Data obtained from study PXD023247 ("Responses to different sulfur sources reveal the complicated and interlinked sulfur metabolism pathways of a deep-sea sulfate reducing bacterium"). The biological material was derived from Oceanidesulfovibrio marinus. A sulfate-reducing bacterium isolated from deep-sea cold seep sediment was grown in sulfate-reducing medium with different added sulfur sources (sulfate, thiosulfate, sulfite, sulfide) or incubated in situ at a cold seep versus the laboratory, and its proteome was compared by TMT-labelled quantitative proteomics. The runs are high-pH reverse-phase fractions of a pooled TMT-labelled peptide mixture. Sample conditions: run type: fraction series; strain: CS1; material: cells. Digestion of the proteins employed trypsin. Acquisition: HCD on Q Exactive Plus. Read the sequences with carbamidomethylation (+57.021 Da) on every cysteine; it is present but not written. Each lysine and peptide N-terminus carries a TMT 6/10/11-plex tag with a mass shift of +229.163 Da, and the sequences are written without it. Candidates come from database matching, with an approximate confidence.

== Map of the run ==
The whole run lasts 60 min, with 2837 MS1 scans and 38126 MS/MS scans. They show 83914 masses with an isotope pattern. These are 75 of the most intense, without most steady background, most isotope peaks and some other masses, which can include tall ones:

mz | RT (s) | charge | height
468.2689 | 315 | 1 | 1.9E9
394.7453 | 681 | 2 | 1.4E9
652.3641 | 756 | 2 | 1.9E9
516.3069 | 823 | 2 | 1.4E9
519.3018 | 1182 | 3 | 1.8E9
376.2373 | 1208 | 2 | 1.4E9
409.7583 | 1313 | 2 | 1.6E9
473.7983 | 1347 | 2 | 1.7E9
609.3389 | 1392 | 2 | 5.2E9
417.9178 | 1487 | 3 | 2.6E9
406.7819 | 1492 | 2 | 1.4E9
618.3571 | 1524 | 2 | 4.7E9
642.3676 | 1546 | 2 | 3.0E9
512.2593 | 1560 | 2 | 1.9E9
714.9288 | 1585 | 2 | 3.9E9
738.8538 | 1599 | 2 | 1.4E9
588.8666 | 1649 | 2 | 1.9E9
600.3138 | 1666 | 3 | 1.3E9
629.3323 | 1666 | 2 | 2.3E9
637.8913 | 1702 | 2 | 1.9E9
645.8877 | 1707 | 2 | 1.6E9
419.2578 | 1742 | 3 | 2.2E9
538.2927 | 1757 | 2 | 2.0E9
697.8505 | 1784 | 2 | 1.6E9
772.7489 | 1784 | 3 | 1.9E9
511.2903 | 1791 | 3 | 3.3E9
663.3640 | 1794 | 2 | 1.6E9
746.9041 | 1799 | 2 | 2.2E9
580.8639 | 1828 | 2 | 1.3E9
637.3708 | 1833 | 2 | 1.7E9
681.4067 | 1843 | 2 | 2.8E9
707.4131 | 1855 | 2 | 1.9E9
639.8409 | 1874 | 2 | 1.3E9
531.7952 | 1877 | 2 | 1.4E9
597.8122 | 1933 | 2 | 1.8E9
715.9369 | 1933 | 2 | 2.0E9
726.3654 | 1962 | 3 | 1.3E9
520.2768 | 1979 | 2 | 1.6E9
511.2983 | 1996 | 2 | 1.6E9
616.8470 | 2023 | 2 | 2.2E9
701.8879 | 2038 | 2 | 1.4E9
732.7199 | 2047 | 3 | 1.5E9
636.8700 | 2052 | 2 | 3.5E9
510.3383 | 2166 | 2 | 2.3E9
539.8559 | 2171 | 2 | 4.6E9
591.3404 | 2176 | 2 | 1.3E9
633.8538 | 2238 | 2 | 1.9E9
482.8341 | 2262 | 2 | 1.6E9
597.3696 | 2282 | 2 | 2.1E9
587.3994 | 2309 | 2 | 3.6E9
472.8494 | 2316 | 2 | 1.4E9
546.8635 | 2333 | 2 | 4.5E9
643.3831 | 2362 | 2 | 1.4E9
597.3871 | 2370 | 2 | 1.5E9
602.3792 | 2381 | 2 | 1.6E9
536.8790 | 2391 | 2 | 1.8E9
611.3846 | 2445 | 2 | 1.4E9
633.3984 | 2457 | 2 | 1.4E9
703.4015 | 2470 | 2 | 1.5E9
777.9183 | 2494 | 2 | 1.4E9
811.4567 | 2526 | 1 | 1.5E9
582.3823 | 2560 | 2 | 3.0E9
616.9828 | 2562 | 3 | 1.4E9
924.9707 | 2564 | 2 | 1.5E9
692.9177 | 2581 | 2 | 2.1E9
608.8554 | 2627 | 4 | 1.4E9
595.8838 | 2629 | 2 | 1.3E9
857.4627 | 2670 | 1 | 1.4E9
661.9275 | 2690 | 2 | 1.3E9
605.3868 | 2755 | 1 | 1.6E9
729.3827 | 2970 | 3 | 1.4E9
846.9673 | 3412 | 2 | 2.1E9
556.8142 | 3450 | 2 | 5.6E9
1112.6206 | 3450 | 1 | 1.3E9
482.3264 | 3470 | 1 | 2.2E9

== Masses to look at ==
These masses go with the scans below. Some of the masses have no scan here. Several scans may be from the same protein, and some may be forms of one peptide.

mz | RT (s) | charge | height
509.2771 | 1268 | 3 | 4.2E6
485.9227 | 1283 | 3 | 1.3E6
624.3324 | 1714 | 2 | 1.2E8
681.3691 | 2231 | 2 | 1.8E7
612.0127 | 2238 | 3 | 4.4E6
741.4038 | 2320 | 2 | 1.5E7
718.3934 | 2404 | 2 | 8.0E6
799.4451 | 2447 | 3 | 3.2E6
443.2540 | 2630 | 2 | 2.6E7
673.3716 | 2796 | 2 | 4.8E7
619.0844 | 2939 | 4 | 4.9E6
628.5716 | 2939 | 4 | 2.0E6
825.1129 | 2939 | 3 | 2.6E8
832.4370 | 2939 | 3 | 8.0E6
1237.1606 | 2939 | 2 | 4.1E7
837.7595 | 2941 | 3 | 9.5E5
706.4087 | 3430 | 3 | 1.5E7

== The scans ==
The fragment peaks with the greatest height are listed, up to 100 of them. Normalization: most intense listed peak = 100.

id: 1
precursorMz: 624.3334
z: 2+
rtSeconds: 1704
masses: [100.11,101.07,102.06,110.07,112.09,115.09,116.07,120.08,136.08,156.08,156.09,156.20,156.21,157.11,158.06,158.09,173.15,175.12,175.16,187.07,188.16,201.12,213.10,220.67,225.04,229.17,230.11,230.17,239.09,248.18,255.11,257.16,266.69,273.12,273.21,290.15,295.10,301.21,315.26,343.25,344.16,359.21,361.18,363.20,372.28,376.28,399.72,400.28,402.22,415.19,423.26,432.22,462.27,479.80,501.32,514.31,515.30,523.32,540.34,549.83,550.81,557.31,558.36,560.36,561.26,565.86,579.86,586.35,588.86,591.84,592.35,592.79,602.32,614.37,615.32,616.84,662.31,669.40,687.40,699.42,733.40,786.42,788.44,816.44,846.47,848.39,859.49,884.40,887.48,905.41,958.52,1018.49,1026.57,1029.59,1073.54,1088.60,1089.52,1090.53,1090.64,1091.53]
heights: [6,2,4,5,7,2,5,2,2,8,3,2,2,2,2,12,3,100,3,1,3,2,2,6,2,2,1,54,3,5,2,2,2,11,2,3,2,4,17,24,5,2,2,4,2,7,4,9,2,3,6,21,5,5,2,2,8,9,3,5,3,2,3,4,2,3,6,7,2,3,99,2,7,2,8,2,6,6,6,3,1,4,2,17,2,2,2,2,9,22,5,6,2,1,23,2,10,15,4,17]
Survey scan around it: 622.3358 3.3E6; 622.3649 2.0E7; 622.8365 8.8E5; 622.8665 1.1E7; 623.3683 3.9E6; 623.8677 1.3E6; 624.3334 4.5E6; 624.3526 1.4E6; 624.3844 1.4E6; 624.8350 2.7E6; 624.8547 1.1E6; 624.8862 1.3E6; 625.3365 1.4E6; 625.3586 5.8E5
Fragment ions: 175.12 y1 +R, 290.15 y2 +D, 361.18 y3 +A, 432.22 y4 +A, 561.26 y5 +E, 662.31 y6 +T, 848.39 y7 +W, 905.41 y8 +G, 343.25 b1 +I, 400.28 b2 +G, 586.35 b3 +W, 687.40 b4 +T, 816.44 b5 +E, 887.48 b6 +A, 958.52 b7 +A, 1073.54 b8 +D, 157.11 y1-H2O, 158.09 y1-NH3, 273.12 y2-NH3, 344.16 y3-NH3, 415.19 y4-NH3, 315.26 a1, 372.28 a2, 558.36 a3, 788.44 a5, 859.49 a6, 615.32 precursor-H2O++, 187.07 int(AD), 102.06 imm E, 112.09 imm R-NH3, 230.17 cleaved tag
Candidate: IGWTEAADR
Estimated confidence: very high, 99%
Protein: isocitrate dehydrogenase (NADP(+)) (E8L03_10170, A0ABX6NFC1)

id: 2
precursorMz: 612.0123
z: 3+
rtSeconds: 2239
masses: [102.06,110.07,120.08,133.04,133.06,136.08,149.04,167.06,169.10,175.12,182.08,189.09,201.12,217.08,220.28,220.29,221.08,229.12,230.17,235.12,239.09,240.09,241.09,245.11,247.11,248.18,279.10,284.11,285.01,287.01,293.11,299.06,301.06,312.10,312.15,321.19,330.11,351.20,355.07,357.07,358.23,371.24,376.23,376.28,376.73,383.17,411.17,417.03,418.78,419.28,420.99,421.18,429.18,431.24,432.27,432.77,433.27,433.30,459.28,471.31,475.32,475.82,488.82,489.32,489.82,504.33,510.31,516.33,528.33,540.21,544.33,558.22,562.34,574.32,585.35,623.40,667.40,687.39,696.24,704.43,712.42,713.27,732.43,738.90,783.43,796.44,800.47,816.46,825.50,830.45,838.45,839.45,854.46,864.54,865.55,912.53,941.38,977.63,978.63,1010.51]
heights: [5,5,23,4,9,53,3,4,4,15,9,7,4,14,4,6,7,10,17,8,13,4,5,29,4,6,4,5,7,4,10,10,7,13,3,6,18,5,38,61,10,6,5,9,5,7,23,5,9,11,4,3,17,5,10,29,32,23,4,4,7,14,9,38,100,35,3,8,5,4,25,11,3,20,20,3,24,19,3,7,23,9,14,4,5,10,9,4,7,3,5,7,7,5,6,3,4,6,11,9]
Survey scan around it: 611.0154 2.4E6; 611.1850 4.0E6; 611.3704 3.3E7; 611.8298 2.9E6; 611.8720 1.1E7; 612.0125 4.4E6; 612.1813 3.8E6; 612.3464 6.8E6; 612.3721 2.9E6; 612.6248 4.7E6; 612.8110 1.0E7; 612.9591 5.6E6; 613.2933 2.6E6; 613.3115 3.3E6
Fragment ions: 175.12 y1 +R, 371.24 y3 +PV, 574.32 y9++, 738.90 y12++ +TLD, 358.23 b1 +Q, 459.28 b2 +T, 687.39 b4 +LD, 800.47 b5 +L, 830.45 b12++, 510.31 y4-NH3, 623.40 y5-NH3, 783.43 y6-NH3, 854.46 y7-NH3, 133.04 imm C(cam), 136.08 imm Y, 230.17 cleaved tag
Candidate: QTLDLYACIRPVR
Estimated confidence: high, 90%
Protein: isocitrate dehydrogenase (NADP(+)) (E8L03_10170, A0ABX6NFC1)

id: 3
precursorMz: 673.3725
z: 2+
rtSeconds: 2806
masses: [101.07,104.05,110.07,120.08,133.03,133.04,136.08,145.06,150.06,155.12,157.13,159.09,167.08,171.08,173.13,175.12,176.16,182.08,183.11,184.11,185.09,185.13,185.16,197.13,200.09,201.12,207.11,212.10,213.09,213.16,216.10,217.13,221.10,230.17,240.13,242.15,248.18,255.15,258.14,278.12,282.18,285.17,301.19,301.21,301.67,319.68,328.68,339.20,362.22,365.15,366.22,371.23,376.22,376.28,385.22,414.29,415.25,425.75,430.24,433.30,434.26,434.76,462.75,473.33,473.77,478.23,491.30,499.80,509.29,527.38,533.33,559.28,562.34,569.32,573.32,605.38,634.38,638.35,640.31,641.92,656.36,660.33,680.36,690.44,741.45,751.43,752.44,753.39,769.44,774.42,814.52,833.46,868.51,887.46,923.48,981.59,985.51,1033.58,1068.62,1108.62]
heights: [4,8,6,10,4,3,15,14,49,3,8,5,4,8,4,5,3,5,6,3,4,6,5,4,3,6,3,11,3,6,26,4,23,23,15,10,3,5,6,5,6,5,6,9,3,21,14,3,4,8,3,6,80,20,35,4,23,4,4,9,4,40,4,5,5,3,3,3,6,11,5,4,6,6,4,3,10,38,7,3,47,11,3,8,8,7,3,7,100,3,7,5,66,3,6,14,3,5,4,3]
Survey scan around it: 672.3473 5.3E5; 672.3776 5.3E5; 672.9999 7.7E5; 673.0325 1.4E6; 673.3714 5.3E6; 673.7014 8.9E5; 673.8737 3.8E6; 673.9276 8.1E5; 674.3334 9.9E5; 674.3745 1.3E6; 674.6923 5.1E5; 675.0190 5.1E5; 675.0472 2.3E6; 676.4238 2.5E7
Fragment ions: 150.06 y1 +M, 221.10 y2 +A, 278.12 y3 +G, 365.15 y4 +S, 478.23 y5 +L, 301.21 b1 +A, 415.25 b2 +N, 569.32 b4 +PG, 656.36 b5 +S, 769.44 b6 +L, 868.51 b7 +V, 981.59 b8 +L, 1068.62 b9 +S, 638.35 b5-H2O, 751.43 b6-H2O, 1108.62 b10-NH3, 741.45 a6, 216.10 int(SGA), 240.13 int(GSL-H2O), 258.14 int(GSL), 104.05 imm M, 230.17 cleaved tag
Candidate: ANPGSLVLSGAM
Estimated confidence: very high, 99%
Protein: isocitrate dehydrogenase (NADP(+)) (E8L03_10170, A0ABX6NFC1)

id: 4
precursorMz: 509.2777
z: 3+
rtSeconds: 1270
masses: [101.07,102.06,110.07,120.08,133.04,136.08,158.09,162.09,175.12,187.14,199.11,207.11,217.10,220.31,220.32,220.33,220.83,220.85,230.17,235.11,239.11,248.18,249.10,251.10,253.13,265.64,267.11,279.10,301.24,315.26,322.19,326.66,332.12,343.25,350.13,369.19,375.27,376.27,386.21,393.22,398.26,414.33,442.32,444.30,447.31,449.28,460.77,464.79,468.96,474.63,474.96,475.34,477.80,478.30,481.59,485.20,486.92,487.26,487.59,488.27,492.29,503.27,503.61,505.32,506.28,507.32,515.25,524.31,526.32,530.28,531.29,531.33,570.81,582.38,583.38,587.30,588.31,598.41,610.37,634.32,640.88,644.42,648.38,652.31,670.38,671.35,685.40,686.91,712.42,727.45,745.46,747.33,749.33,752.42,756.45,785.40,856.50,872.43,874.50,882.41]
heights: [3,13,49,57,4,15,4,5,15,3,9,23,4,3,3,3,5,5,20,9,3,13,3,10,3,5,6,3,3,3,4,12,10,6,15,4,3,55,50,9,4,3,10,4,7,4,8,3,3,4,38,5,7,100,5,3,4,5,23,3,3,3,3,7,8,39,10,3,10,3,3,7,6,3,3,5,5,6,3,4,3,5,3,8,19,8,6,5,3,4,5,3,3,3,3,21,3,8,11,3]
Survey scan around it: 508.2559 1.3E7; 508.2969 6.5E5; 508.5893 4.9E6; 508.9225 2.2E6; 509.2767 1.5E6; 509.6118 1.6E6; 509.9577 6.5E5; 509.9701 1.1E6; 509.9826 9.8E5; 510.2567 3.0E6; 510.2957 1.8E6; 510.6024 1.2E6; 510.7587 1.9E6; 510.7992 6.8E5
Fragment ions: 175.12 y1 +R, 386.21 y4 +PGG, 515.25 y5 +E, 652.31 y6 +H, 326.66 y6++, 882.41 y8 +TE, 444.30 b2 +TI, 531.33 b3 +S, 644.42 b4 +L, 745.46 b5 +T, 874.50 b6 +E, 506.28 b7++ +H, 570.81 b8++ +E, 158.09 y1-NH3, 369.19 y4-NH3, 727.45 b5-H2O, 856.50 b6-H2O, 503.27 precursor-H2O+++, 102.06 imm E, 110.07 imm H, 230.17 cleaved tag, 503.61 precursor-H2O+++ M+1
Candidate: TISLTEHEPGGR
Estimated confidence: very high, 99%
Protein: J domain-containing protein (DQK91_14940, A0A6P1ZGH8)

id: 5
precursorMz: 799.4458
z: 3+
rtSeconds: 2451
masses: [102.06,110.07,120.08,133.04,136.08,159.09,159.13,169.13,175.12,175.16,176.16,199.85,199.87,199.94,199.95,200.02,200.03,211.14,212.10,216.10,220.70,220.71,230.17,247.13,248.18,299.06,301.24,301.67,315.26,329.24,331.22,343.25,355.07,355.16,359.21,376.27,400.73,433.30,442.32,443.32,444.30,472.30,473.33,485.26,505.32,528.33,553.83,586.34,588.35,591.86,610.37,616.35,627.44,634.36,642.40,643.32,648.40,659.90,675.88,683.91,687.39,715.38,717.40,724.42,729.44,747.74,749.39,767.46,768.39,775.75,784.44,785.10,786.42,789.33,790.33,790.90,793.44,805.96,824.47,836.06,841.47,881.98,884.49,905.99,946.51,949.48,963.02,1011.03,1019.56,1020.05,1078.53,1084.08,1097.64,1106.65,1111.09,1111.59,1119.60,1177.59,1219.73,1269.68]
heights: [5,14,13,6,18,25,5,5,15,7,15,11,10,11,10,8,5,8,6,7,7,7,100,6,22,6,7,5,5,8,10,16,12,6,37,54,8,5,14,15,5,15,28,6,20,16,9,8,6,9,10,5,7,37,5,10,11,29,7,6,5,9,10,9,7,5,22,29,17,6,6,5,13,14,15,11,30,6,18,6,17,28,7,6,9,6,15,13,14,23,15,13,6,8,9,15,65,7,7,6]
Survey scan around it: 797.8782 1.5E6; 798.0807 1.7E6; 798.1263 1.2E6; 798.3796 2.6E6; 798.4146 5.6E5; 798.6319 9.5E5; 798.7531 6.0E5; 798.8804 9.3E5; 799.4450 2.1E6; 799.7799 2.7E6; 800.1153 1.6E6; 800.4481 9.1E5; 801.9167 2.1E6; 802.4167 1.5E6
Fragment ions: 376.27 y1 +K, 505.32 y2 +E, 634.36 y3 +E, 749.39 y4 +D, 1106.65 y5 +K, 553.83 y5++, 1219.73 y6 +L, 610.37 y6++, 659.90 y7++ +V, 724.42 y8++ +E, 805.96 y9++ +Y, 841.47 y10++ +A, 905.99 y11++ +E, 963.02 y12++ +N, 1019.56 y13++ +I, 359.21 b1 +E, 472.30 b2 +I, 586.34 b3 +N, 715.38 b4 +E, 786.42 b5 +A, 949.48 b6 +Y, 1078.53 b7 +E, 1177.59 b8 +V, 824.47 b10++ +LK, 881.98 b11++ +D, 946.51 b12++ +E, 1011.03 b13++ +E, 616.35 y3-H2O, 331.22 a1, 444.30 a2, 687.39 a4, 793.44 precursor-H2O+++, 102.06 imm E, 136.08 imm Y, 230.17 cleaved tag
Candidate: EINEAYEVLKDEEK
Estimated confidence: very high, 99%
Protein: J domain-containing protein (DQK91_14940, A0A6P1ZGH8)

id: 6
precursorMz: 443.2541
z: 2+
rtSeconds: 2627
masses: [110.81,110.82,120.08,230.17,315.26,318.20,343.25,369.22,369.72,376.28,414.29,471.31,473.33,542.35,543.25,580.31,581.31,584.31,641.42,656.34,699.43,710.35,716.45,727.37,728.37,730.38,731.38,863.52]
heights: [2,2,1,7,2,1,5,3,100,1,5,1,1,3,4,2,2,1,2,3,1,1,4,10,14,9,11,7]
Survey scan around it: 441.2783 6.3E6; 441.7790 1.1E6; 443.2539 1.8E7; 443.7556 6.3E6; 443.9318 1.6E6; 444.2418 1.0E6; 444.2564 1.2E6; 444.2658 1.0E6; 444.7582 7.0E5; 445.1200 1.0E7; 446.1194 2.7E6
Fragment ions: none made
Candidate: no reliable match

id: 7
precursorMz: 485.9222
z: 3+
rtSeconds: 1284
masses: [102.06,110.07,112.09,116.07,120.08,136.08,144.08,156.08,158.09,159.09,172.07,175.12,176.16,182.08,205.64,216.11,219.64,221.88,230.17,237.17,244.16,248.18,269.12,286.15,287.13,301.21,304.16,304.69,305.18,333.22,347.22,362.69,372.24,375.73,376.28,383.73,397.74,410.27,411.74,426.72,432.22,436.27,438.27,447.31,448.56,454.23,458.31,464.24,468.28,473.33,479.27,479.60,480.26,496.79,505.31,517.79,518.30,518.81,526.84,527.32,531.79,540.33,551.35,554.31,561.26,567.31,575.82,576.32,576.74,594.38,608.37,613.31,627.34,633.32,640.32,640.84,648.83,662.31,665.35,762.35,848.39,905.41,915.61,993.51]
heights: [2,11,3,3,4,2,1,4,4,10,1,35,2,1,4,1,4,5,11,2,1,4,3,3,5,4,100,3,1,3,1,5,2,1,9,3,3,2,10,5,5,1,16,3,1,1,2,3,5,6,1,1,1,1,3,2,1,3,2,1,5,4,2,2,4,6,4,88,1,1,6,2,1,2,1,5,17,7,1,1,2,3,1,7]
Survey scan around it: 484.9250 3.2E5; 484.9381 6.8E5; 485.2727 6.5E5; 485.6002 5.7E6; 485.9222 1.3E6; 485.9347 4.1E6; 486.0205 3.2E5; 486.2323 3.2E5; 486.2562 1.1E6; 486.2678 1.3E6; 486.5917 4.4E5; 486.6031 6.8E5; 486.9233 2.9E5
Relative to scan 1, this peptide measures about 208.09 Da heavier. The peaks in common include scan 1's y1, y4, y5, y6, y7 and y8. Shifted by that mass: that scan's b1 to 551.35 (b3 here), b2 to 608.37 (b4 here).
Fragment ions: 175.12 y1 +R, 432.22 y4 +AAD, 561.26 y5 +E, 662.31 y6 +T, 848.39 y7 +W, 905.41 y8 +G, 301.21 b1 +A, 438.27 b2 +H, 219.64 b2++, 551.35 b3 +I, 608.37 b4 +G, 304.69 b4++, 158.09 y1-NH3, 410.27 a2, 102.06 imm E, 110.07 imm H, 112.09 imm R-NH3, 159.09 imm W, 230.17 cleaved tag
Candidate: AHIGWTEAADR
Estimated confidence: very high, 99%
Protein: isocitrate dehydrogenase (NADP(+)) (E8L03_10170, A0ABX6NFC1)

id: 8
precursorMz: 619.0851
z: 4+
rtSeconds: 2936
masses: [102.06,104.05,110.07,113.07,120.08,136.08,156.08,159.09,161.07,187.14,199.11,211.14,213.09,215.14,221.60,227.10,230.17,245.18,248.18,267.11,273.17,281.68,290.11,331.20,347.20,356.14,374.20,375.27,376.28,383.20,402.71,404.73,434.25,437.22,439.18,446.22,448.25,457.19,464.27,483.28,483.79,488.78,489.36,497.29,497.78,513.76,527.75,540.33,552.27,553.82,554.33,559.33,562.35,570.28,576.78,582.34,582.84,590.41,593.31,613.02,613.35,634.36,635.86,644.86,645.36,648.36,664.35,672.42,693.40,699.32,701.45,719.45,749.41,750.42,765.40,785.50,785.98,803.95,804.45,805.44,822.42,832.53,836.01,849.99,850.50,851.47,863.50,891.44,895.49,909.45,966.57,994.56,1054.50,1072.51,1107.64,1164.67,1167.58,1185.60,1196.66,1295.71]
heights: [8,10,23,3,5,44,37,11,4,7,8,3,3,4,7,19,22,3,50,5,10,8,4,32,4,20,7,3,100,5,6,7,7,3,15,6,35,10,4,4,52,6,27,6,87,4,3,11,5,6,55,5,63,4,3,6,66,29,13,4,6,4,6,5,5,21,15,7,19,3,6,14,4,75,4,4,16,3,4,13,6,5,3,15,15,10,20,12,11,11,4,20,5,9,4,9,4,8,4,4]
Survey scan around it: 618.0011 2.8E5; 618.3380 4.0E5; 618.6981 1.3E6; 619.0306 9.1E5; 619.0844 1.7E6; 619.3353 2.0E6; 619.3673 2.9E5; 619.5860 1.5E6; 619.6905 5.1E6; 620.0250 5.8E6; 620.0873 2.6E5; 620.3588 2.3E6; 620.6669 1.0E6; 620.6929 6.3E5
Fragment ions: 376.28 y1 +K, 489.36 y2 +L, 245.18 y2++, 590.41 y3 +T, 719.45 y4 +E, 832.53 y5 +L, 644.86 y9++, 464.27 b2 +AY, 593.31 b3 +E, 664.35 b4 +A, 765.40 b5 +T, 822.42 b6 +G, 909.45 b7 +S, 1072.51 b8 +Y, 1185.60 b9 +L, 635.86 y9-H2O++, 891.44 b7-H2O, 1054.50 b8-H2O, 1167.58 b9-H2O, 356.14 int(PEE), 457.19 int(PEET), 570.28 int(PEETL), 699.32 int(PEETLE), 102.06 imm E, 136.08 imm Y, 230.17 cleaved tag, 645.36 y9++ M+1
Candidate: AYEATGSYLPEETLETLK
Estimated confidence: very high, 99%
Protein: isocitrate dehydrogenase (NADP(+)) (E8L03_10170, A0ABX6NFC1)

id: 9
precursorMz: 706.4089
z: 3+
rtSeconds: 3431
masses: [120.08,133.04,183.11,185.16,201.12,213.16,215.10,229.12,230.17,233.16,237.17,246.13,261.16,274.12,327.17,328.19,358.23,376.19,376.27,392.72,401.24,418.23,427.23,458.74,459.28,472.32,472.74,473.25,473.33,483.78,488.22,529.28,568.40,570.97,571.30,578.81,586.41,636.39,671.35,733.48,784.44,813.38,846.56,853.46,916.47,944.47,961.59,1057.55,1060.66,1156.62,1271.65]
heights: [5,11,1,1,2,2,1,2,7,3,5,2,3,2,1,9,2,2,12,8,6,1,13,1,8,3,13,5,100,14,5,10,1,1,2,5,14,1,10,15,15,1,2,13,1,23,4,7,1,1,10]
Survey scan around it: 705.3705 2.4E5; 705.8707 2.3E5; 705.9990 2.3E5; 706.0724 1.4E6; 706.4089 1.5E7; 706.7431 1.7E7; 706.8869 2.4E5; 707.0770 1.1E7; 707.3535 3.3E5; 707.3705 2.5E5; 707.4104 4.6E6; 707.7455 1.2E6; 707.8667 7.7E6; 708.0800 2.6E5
Fragment ions: 376.27 y1 +K, 473.33 y2 +P, 237.17 y2++, 586.41 y3 +L, 733.48 y4 +F, 846.56 y5 +I, 961.59 y6 +D, 1060.66 y7 +V, 358.23 b1 +Q, 459.28 b2 +T, 671.35 b4 +PD, 784.44 b5 +L, 944.47 b6 +C, 1057.55 b7 +I, 1156.62 b8 +V, 1271.65 b9 +D, 568.40 y3-H2O, 916.47 a6, 185.16 int(IV-CO), 201.12 int(DL-CO), 213.16 int(IV), 215.10 int(VD), 229.12 int(DL), 233.16 int(IF-CO), 246.13 int(LC-CO), 261.16 int(IF), 274.12 int(LC), 328.19 int(IVD), 376.19 int(DIF), 488.22 int(CIVD), 120.08 imm F, 133.04 imm C(cam), 230.17 cleaved tag
Candidate: QTPDLCIVDIFLPK
Estimated confidence: very high, 99%
Protein: Response regulator (DQK91_21020, A0A6P1ZC50)

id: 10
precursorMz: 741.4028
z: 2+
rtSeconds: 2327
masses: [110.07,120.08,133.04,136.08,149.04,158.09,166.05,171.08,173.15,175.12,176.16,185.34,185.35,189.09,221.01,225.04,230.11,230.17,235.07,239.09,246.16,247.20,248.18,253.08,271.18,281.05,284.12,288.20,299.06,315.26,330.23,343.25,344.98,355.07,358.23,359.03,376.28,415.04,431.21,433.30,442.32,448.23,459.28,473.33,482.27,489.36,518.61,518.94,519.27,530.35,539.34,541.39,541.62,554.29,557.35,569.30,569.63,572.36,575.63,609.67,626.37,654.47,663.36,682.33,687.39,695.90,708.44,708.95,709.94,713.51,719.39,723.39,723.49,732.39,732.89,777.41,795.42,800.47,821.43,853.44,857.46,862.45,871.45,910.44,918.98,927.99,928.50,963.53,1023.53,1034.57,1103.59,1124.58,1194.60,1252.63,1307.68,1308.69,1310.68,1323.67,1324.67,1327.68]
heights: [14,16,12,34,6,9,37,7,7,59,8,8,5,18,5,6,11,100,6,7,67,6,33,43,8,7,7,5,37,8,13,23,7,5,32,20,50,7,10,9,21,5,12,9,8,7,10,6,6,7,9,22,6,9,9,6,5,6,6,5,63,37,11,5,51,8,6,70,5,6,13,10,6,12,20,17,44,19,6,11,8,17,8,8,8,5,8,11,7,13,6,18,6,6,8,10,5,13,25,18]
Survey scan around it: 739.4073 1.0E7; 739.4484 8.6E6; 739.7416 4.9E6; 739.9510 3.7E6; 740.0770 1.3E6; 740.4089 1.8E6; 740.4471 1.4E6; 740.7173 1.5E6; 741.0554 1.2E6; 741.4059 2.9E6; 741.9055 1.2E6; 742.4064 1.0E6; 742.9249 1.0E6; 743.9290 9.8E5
Relative to scan 2, this peptide measures about 352.22 Da lighter. Shared peaks include scan 2's b1, b2, b4, b5 and y1.
Fragment ions: 175.12 y1 +R, 288.20 y2 +I, 448.23 y3 +C, 519.27 y4 +A, 682.33 y5 +Y, 795.42 y6 +L, 910.44 y7 +D, 1023.53 y8 +L, 1124.58 y9 +T, 358.23 b1 +Q, 459.28 b2 +T, 572.36 b3 +L, 687.39 b4 +D, 800.47 b5 +L, 963.53 b6 +Y, 1034.57 b7 +A, 1194.60 b8 +C, 1307.68 b9 +I, 158.09 y1-NH3, 271.18 y2-NH3, 431.21 y3-NH3, 330.23 a1, 732.39 precursor-H2O++, 732.89 precursor-NH3++, 133.04 imm C(cam), 136.08 imm Y, 230.17 cleaved tag, 1308.69 b9 M+1
Candidate: QTLDLYACIR
Estimated confidence: very high, 99%
Protein: isocitrate dehydrogenase (NADP(+)) (E8L03_10170, A0ABX6NFC1)

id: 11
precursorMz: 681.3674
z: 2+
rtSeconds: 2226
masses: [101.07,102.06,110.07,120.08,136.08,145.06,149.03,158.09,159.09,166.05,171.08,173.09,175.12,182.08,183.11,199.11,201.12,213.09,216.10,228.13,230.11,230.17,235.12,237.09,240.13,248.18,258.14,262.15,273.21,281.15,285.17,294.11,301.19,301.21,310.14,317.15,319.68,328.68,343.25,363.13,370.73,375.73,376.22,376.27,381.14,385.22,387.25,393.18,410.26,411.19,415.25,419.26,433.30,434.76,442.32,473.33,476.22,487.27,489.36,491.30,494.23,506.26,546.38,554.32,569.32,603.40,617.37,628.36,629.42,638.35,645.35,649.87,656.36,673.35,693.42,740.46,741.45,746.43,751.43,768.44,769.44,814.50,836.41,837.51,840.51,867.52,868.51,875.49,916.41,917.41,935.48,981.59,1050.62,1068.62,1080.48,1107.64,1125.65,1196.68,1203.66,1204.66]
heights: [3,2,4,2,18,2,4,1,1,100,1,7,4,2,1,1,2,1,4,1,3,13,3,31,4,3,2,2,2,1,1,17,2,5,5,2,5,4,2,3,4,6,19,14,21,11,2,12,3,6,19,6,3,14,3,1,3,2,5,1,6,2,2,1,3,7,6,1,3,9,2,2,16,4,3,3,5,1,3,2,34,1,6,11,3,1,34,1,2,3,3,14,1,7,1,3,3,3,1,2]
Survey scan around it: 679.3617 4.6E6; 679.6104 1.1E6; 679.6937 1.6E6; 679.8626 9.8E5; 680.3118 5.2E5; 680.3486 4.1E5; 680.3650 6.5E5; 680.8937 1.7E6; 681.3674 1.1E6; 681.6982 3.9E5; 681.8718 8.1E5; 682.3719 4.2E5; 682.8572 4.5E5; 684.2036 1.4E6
Relative to scan 3, the neutral mass is about 15.99 Da heavier. The peaks in common include that scan's b1, b2, b4, b5, b6, b7, b8 and b9. Moved by the same mass: that scan's y1 to 166.05, y2 to 237.09, y3 to 294.11, y4 to 381.14, y5 to 494.23.
Fragment ions: 166.05 y1 +M(ox), 237.09 y2 +A, 294.11 y3 +G, 381.14 y4 +S, 494.23 y5 +L, 301.21 b1 +A, 415.25 b2 +N, 569.32 b4 +PG, 656.36 b5 +S, 769.44 b6 +L, 868.51 b7 +V, 981.59 b8 +L, 1068.62 b9 +S, 1125.65 b10 +G, 1196.68 b11 +A, 102.06 y1-CH4SO, 173.09 y2-CH4SO, 230.11 y3-CH4SO, 317.15 y4-CH4SO, 363.13 y4-H2O, 476.22 y5-H2O, 638.35 b5-H2O, 751.43 b6-H2O, 1050.62 b9-H2O, 1107.64 b10-H2O, 273.21 a1, 387.25 a2, 628.36 a5, 741.45 a6, 840.51 a7, 145.06 int(GS), 183.11 int(SL-H2O), 201.12 int(SL), 216.10 int(SGA), 240.13 int(GSL-H2O), 258.14 int(GSL), 230.17 cleaved tag
Candidate: ANPGSLVLSGAM(ox)
Estimated confidence: very high, 99%
Protein: isocitrate dehydrogenase (NADP(+)) (E8L03_10170, A0ABX6NFC1)

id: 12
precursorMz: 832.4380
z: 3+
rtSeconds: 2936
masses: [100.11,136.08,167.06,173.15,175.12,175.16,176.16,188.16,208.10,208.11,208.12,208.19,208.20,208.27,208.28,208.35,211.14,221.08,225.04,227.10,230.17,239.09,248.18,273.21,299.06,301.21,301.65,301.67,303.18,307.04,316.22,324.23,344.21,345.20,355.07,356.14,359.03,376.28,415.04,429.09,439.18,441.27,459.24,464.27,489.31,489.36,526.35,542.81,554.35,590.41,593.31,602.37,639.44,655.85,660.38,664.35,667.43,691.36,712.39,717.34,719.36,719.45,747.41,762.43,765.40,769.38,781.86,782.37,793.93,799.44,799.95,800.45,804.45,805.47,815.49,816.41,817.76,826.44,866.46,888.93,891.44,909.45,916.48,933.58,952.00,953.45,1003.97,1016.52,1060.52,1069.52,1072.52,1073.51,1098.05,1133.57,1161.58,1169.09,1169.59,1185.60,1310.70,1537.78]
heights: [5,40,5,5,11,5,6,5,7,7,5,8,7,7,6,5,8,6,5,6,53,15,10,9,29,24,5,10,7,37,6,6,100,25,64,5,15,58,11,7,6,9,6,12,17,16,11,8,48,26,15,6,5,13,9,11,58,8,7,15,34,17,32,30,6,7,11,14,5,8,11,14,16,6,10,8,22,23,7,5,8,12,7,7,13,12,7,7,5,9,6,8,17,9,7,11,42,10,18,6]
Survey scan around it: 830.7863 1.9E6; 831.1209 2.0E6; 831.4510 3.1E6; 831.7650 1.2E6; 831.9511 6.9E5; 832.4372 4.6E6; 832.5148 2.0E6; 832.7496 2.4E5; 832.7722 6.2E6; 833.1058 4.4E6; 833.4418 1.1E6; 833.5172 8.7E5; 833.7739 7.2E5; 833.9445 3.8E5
Relative to scan 8, this peptide measures about 21.98 Da heavier. Recurring here: scan 8's b5, b7, b8, b9, y1, y2, y3 and y4. Moved by the same mass, divided by the ion's charge: that scan's y9++ to 655.85.
Fragment ions: 376.28 y1 +K, 489.36 y2 +L, 590.41 y3 +T, 719.45 y4 +E, 933.58 y6 +TL, 1310.70 y9 +PE(na)E, 655.85 y9++, 712.39 y10++ +L, 793.93 y11++ +Y, 916.48 y14++ +TGS, 952.00 y15++ +A, 1016.52 y16++ +E, 1098.05 y17++ +Y, 301.21 b1 +A, 464.27 b2 +Y, 593.31 b3 +E, 664.35 b4 +A, 765.40 b5 +T, 909.45 b7 +GS, 1072.52 b8 +Y, 1185.60 b9 +L, 891.44 b7-H2O, 273.21 a1, 826.44 precursor-H2O+++, 136.08 imm Y, 230.17 cleaved tag, 1073.51 b8 M+1
Candidate: AYEATGSYLPEETLETLK with a sodium ion in place of a proton (+21.982 Da) (unlocalised)
Estimated confidence: high, 90%
Protein: isocitrate dehydrogenase (NADP(+)) (E8L03_10170, A0ABX6NFC1)

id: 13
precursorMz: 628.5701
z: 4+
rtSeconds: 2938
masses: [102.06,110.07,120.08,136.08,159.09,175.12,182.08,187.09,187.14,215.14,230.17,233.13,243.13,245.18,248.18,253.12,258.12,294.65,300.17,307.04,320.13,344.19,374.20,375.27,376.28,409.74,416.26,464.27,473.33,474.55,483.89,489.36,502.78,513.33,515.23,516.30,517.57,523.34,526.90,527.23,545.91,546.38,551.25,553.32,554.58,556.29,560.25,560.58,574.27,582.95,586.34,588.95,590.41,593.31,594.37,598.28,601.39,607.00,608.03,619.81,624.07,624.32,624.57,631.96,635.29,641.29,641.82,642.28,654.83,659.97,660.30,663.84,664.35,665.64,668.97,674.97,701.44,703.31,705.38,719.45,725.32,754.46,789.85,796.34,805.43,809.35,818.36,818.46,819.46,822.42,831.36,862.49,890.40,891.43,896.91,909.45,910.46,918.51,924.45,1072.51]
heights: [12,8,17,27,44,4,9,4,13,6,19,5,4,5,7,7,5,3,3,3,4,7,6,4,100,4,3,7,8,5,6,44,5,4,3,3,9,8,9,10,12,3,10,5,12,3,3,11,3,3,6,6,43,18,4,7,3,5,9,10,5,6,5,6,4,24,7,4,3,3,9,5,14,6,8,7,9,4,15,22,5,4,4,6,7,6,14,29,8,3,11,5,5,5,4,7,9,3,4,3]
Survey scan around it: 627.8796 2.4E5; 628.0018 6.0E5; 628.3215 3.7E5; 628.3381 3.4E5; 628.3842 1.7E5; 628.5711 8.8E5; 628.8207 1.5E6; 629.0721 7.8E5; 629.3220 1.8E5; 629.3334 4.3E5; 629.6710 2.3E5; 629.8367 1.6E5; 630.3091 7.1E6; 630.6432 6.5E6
Against scan 8, this peptide measures about 37.94 Da heavier. Recurring here: that scan's b6, b7, b8, y1, y2, y2++, y3 and y4. Moved by the same mass, divided by the ion's charge: that scan's y9++ to 663.84.
Fragment ions: 376.28 y1 +K, 489.36 y2 +L, 245.18 y2++, 590.41 y3 +T, 719.45 y4 +E, 663.84 y9++, 924.45 y14++, 464.27 b2 +AY, 593.31 b3 +E, 664.35 b4 +A, 822.42 b6 +TG, 909.45 b7 +S, 1072.51 b8 +Y, 701.44 y4-H2O, 654.83 y9-H2O++, 891.43 b7-H2O, 624.07 precursor-H2O++++, 624.32 precursor-NH3++++, 102.06 imm E, 136.08 imm Y, 230.17 cleaved tag, 624.57 precursor-NH3++++ M+1
Candidate: AYEATGSYLPEETLETLK, carrying a calcium ion in place of two protons (+37.947 Da) at an undetermined site
Estimated confidence: high, 90%
Protein: isocitrate dehydrogenase (NADP(+)) (E8L03_10170, A0ABX6NFC1)

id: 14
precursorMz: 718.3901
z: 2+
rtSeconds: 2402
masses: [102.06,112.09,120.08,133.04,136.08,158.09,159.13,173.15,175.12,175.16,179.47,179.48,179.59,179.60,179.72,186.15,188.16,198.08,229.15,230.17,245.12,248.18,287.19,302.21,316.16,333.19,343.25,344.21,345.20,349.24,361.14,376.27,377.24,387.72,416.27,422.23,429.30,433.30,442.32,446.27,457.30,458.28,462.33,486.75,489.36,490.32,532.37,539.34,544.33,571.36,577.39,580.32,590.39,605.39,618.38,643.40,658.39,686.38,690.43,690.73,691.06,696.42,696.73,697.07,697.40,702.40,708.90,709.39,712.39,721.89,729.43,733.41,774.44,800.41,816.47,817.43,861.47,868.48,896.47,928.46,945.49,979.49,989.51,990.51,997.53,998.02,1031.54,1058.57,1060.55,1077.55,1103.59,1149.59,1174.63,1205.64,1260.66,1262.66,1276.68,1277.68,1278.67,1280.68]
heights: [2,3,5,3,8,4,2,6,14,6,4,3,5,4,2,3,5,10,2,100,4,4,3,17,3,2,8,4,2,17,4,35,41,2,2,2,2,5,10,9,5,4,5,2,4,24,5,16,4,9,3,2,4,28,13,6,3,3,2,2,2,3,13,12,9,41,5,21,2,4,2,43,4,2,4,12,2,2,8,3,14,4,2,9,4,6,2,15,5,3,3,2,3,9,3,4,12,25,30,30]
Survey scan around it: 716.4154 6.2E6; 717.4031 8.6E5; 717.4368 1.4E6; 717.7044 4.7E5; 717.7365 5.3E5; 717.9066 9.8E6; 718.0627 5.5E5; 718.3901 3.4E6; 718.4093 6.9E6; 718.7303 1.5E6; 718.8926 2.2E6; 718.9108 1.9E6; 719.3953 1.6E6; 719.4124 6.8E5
Fragment ions: 175.12 y1 +R, 333.19 y3 +AS, 446.27 y4 +L, 979.49 y9, 1149.59 y11 +GL, 287.19 b1 +G, 344.21 b2 +G, 457.30 b3 +L, 544.33 b4 +S, 643.40 b5 +V, 774.44 b6 +M, 861.47 b7 +S, 990.51 b8 +E, 1103.59 b9 +L, 1174.63 b10 +A, 158.09 y1-NH3, 245.12 y2-NH3, 316.16 y3-NH3, 429.30 a3, 709.39 precursor-H2O++, 102.06 imm E, 112.09 imm R-NH3, 230.17 cleaved tag
Candidate: GGLSVMSELASR
Estimated confidence: high, 90%
Protein: Response regulator (DQK91_21020, A0A6P1ZC50)

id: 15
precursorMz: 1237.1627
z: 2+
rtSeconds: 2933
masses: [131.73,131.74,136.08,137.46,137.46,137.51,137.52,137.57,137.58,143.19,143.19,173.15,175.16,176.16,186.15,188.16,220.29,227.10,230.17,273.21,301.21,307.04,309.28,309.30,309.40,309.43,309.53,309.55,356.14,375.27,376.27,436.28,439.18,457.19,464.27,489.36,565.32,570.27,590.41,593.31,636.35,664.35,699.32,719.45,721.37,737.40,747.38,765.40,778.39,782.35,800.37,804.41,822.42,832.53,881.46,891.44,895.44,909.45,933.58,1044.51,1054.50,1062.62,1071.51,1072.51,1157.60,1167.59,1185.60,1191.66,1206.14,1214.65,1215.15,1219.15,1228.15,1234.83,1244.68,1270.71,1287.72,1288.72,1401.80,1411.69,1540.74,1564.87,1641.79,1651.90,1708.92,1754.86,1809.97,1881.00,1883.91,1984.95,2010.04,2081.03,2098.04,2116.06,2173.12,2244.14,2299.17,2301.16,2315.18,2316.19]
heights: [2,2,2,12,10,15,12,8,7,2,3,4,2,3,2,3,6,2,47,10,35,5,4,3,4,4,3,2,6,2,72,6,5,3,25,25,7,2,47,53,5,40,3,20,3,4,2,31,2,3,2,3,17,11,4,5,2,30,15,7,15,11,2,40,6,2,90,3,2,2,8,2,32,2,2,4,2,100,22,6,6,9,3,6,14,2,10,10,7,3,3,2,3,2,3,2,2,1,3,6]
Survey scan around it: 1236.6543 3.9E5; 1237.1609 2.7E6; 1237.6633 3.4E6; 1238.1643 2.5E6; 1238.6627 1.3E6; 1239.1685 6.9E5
Same neutral mass as scan 8, in a different charge state and at about the same time. Recurring here: that scan's b7, b8, b9, y1, y2, y3, y4 and y5.
Fragment ions: 376.27 y1 +K, 489.36 y2 +L, 590.41 y3 +T, 719.45 y4 +E, 832.53 y5 +L, 933.58 y6 +T, 1062.62 y7 +E, 1191.66 y8 +E, 1288.72 y9 +P, 1401.80 y10 +L, 1564.87 y11 +Y, 1651.90 y12 +S, 1708.92 y13 +G, 1809.97 y14 +T, 1881.00 y15 +A, 2010.04 y16 +E, 2173.12 y17 +Y, 301.21 b1 +A, 464.27 b2 +Y, 593.31 b3 +E, 664.35 b4 +A, 765.40 b5 +T, 822.42 b6 +G, 909.45 b7 +S, 1072.51 b8 +Y, 1185.60 b9 +L, 1411.69 b11 +PE, 1540.74 b12 +E, 1641.79 b13 +T, 1754.86 b14 +L, 1883.91 b15 +E, 1984.95 b16 +T, 2098.04 b17 +L, 1270.71 y9-H2O, 636.35 y9-NH3++, 747.38 b5-H2O, 804.41 b6-H2O, 891.44 b7-H2O, 1054.50 b8-H2O, 1167.59 b9-H2O, 273.21 a1, 436.28 a2, 565.32 a3, 737.40 a5, 881.46 a7, 1044.51 a8, 1157.60 a9, 1228.15 precursor-H2O++, 227.10 int(PE), 356.14 int(PEE), 457.19 int(PEET), 570.27 int(PEETL), 699.32 int(PEETLE), 136.08 imm Y, 230.17 cleaved tag
Candidate: AYEATGSYLPEETLETLK
Estimated confidence: very high, 99%
Protein: isocitrate dehydrogenase (NADP(+)) (E8L03_10170, A0ABX6NFC1)

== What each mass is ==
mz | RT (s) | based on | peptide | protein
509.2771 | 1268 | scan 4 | TISLTEHEPGGR | J domain-containing protein (A0A6P1ZGH8)
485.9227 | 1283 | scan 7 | AHIGWTEAADR | isocitrate dehydrogenase (NADP(+)) (A0ABX6NFC1)
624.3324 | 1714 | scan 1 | IGWTEAADR | isocitrate dehydrogenase (NADP(+)) (A0ABX6NFC1)
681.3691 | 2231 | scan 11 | ANPGSLVLSGAM(ox) | isocitrate dehydrogenase (NADP(+)) (A0ABX6NFC1)
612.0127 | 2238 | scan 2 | QTLDLYACIRPVR | isocitrate dehydrogenase (NADP(+)) (A0ABX6NFC1)
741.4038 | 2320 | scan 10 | QTLDLYACIR | isocitrate dehydrogenase (NADP(+)) (A0ABX6NFC1)
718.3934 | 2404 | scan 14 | GGLSVMSELASR | Response regulator (A0A6P1ZC50)
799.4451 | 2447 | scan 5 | EINEAYEVLKDEEK | J domain-containing protein (A0A6P1ZGH8)
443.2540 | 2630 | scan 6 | unlabelled | -
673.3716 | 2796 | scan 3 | ANPGSLVLSGAM | isocitrate dehydrogenase (NADP(+)) (A0ABX6NFC1)
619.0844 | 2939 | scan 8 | AYEATGSYLPEETLETLK | isocitrate dehydrogenase (NADP(+)) (A0ABX6NFC1)
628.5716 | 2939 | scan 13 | AYEATGSYLPEETLETLK with a calcium ion in place of two protons (+37.947 Da); the site is not settled | isocitrate dehydrogenase (NADP(+)) (A0ABX6NFC1)
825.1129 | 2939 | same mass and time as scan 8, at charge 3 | AYEATGSYLPEETLETLK | isocitrate dehydrogenase (NADP(+)) (A0ABX6NFC1)
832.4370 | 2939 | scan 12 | AYEATGSYLPEETLETLK plus a sodium ion in place of a proton (+21.982 Da), site not determined | isocitrate dehydrogenase (NADP(+)) (A0ABX6NFC1)
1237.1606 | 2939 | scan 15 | AYEATGSYLPEETLETLK | isocitrate dehydrogenase (NADP(+)) (A0ABX6NFC1)
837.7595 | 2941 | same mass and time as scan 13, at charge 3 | AYEATGSYLPEETLETLK, carrying a calcium ion in place of two protons (+37.947 Da) at an undetermined site | isocitrate dehydrogenase (NADP(+)) (A0ABX6NFC1)
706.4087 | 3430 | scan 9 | QTPDLCIVDIFLPK | Response regulator (A0A6P1ZC50)

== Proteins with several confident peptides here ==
- Scans 1, 2, 3, 7, 8, 10, 11, 12, 13 and 15: 6 peptides of isocitrate dehydrogenase (NADP(+)) (E8L03_10170, A0ABX6NFC1). These scans cover residues 50-67, 94-106, 317-328 and 331-341 of its 382 residues.
- Scans 4 and 5: 2 peptides of J domain-containing protein (DQK91_14940, A0A6P1ZGH8). These scans cover residues 49-62 and 173-184 of its 330 residues.
- Scans 9 and 14: 2 peptides of Response regulator (DQK91_21020, A0A6P1ZC50). These scans cover residues 60-73 and 75-86 of its 153 residues.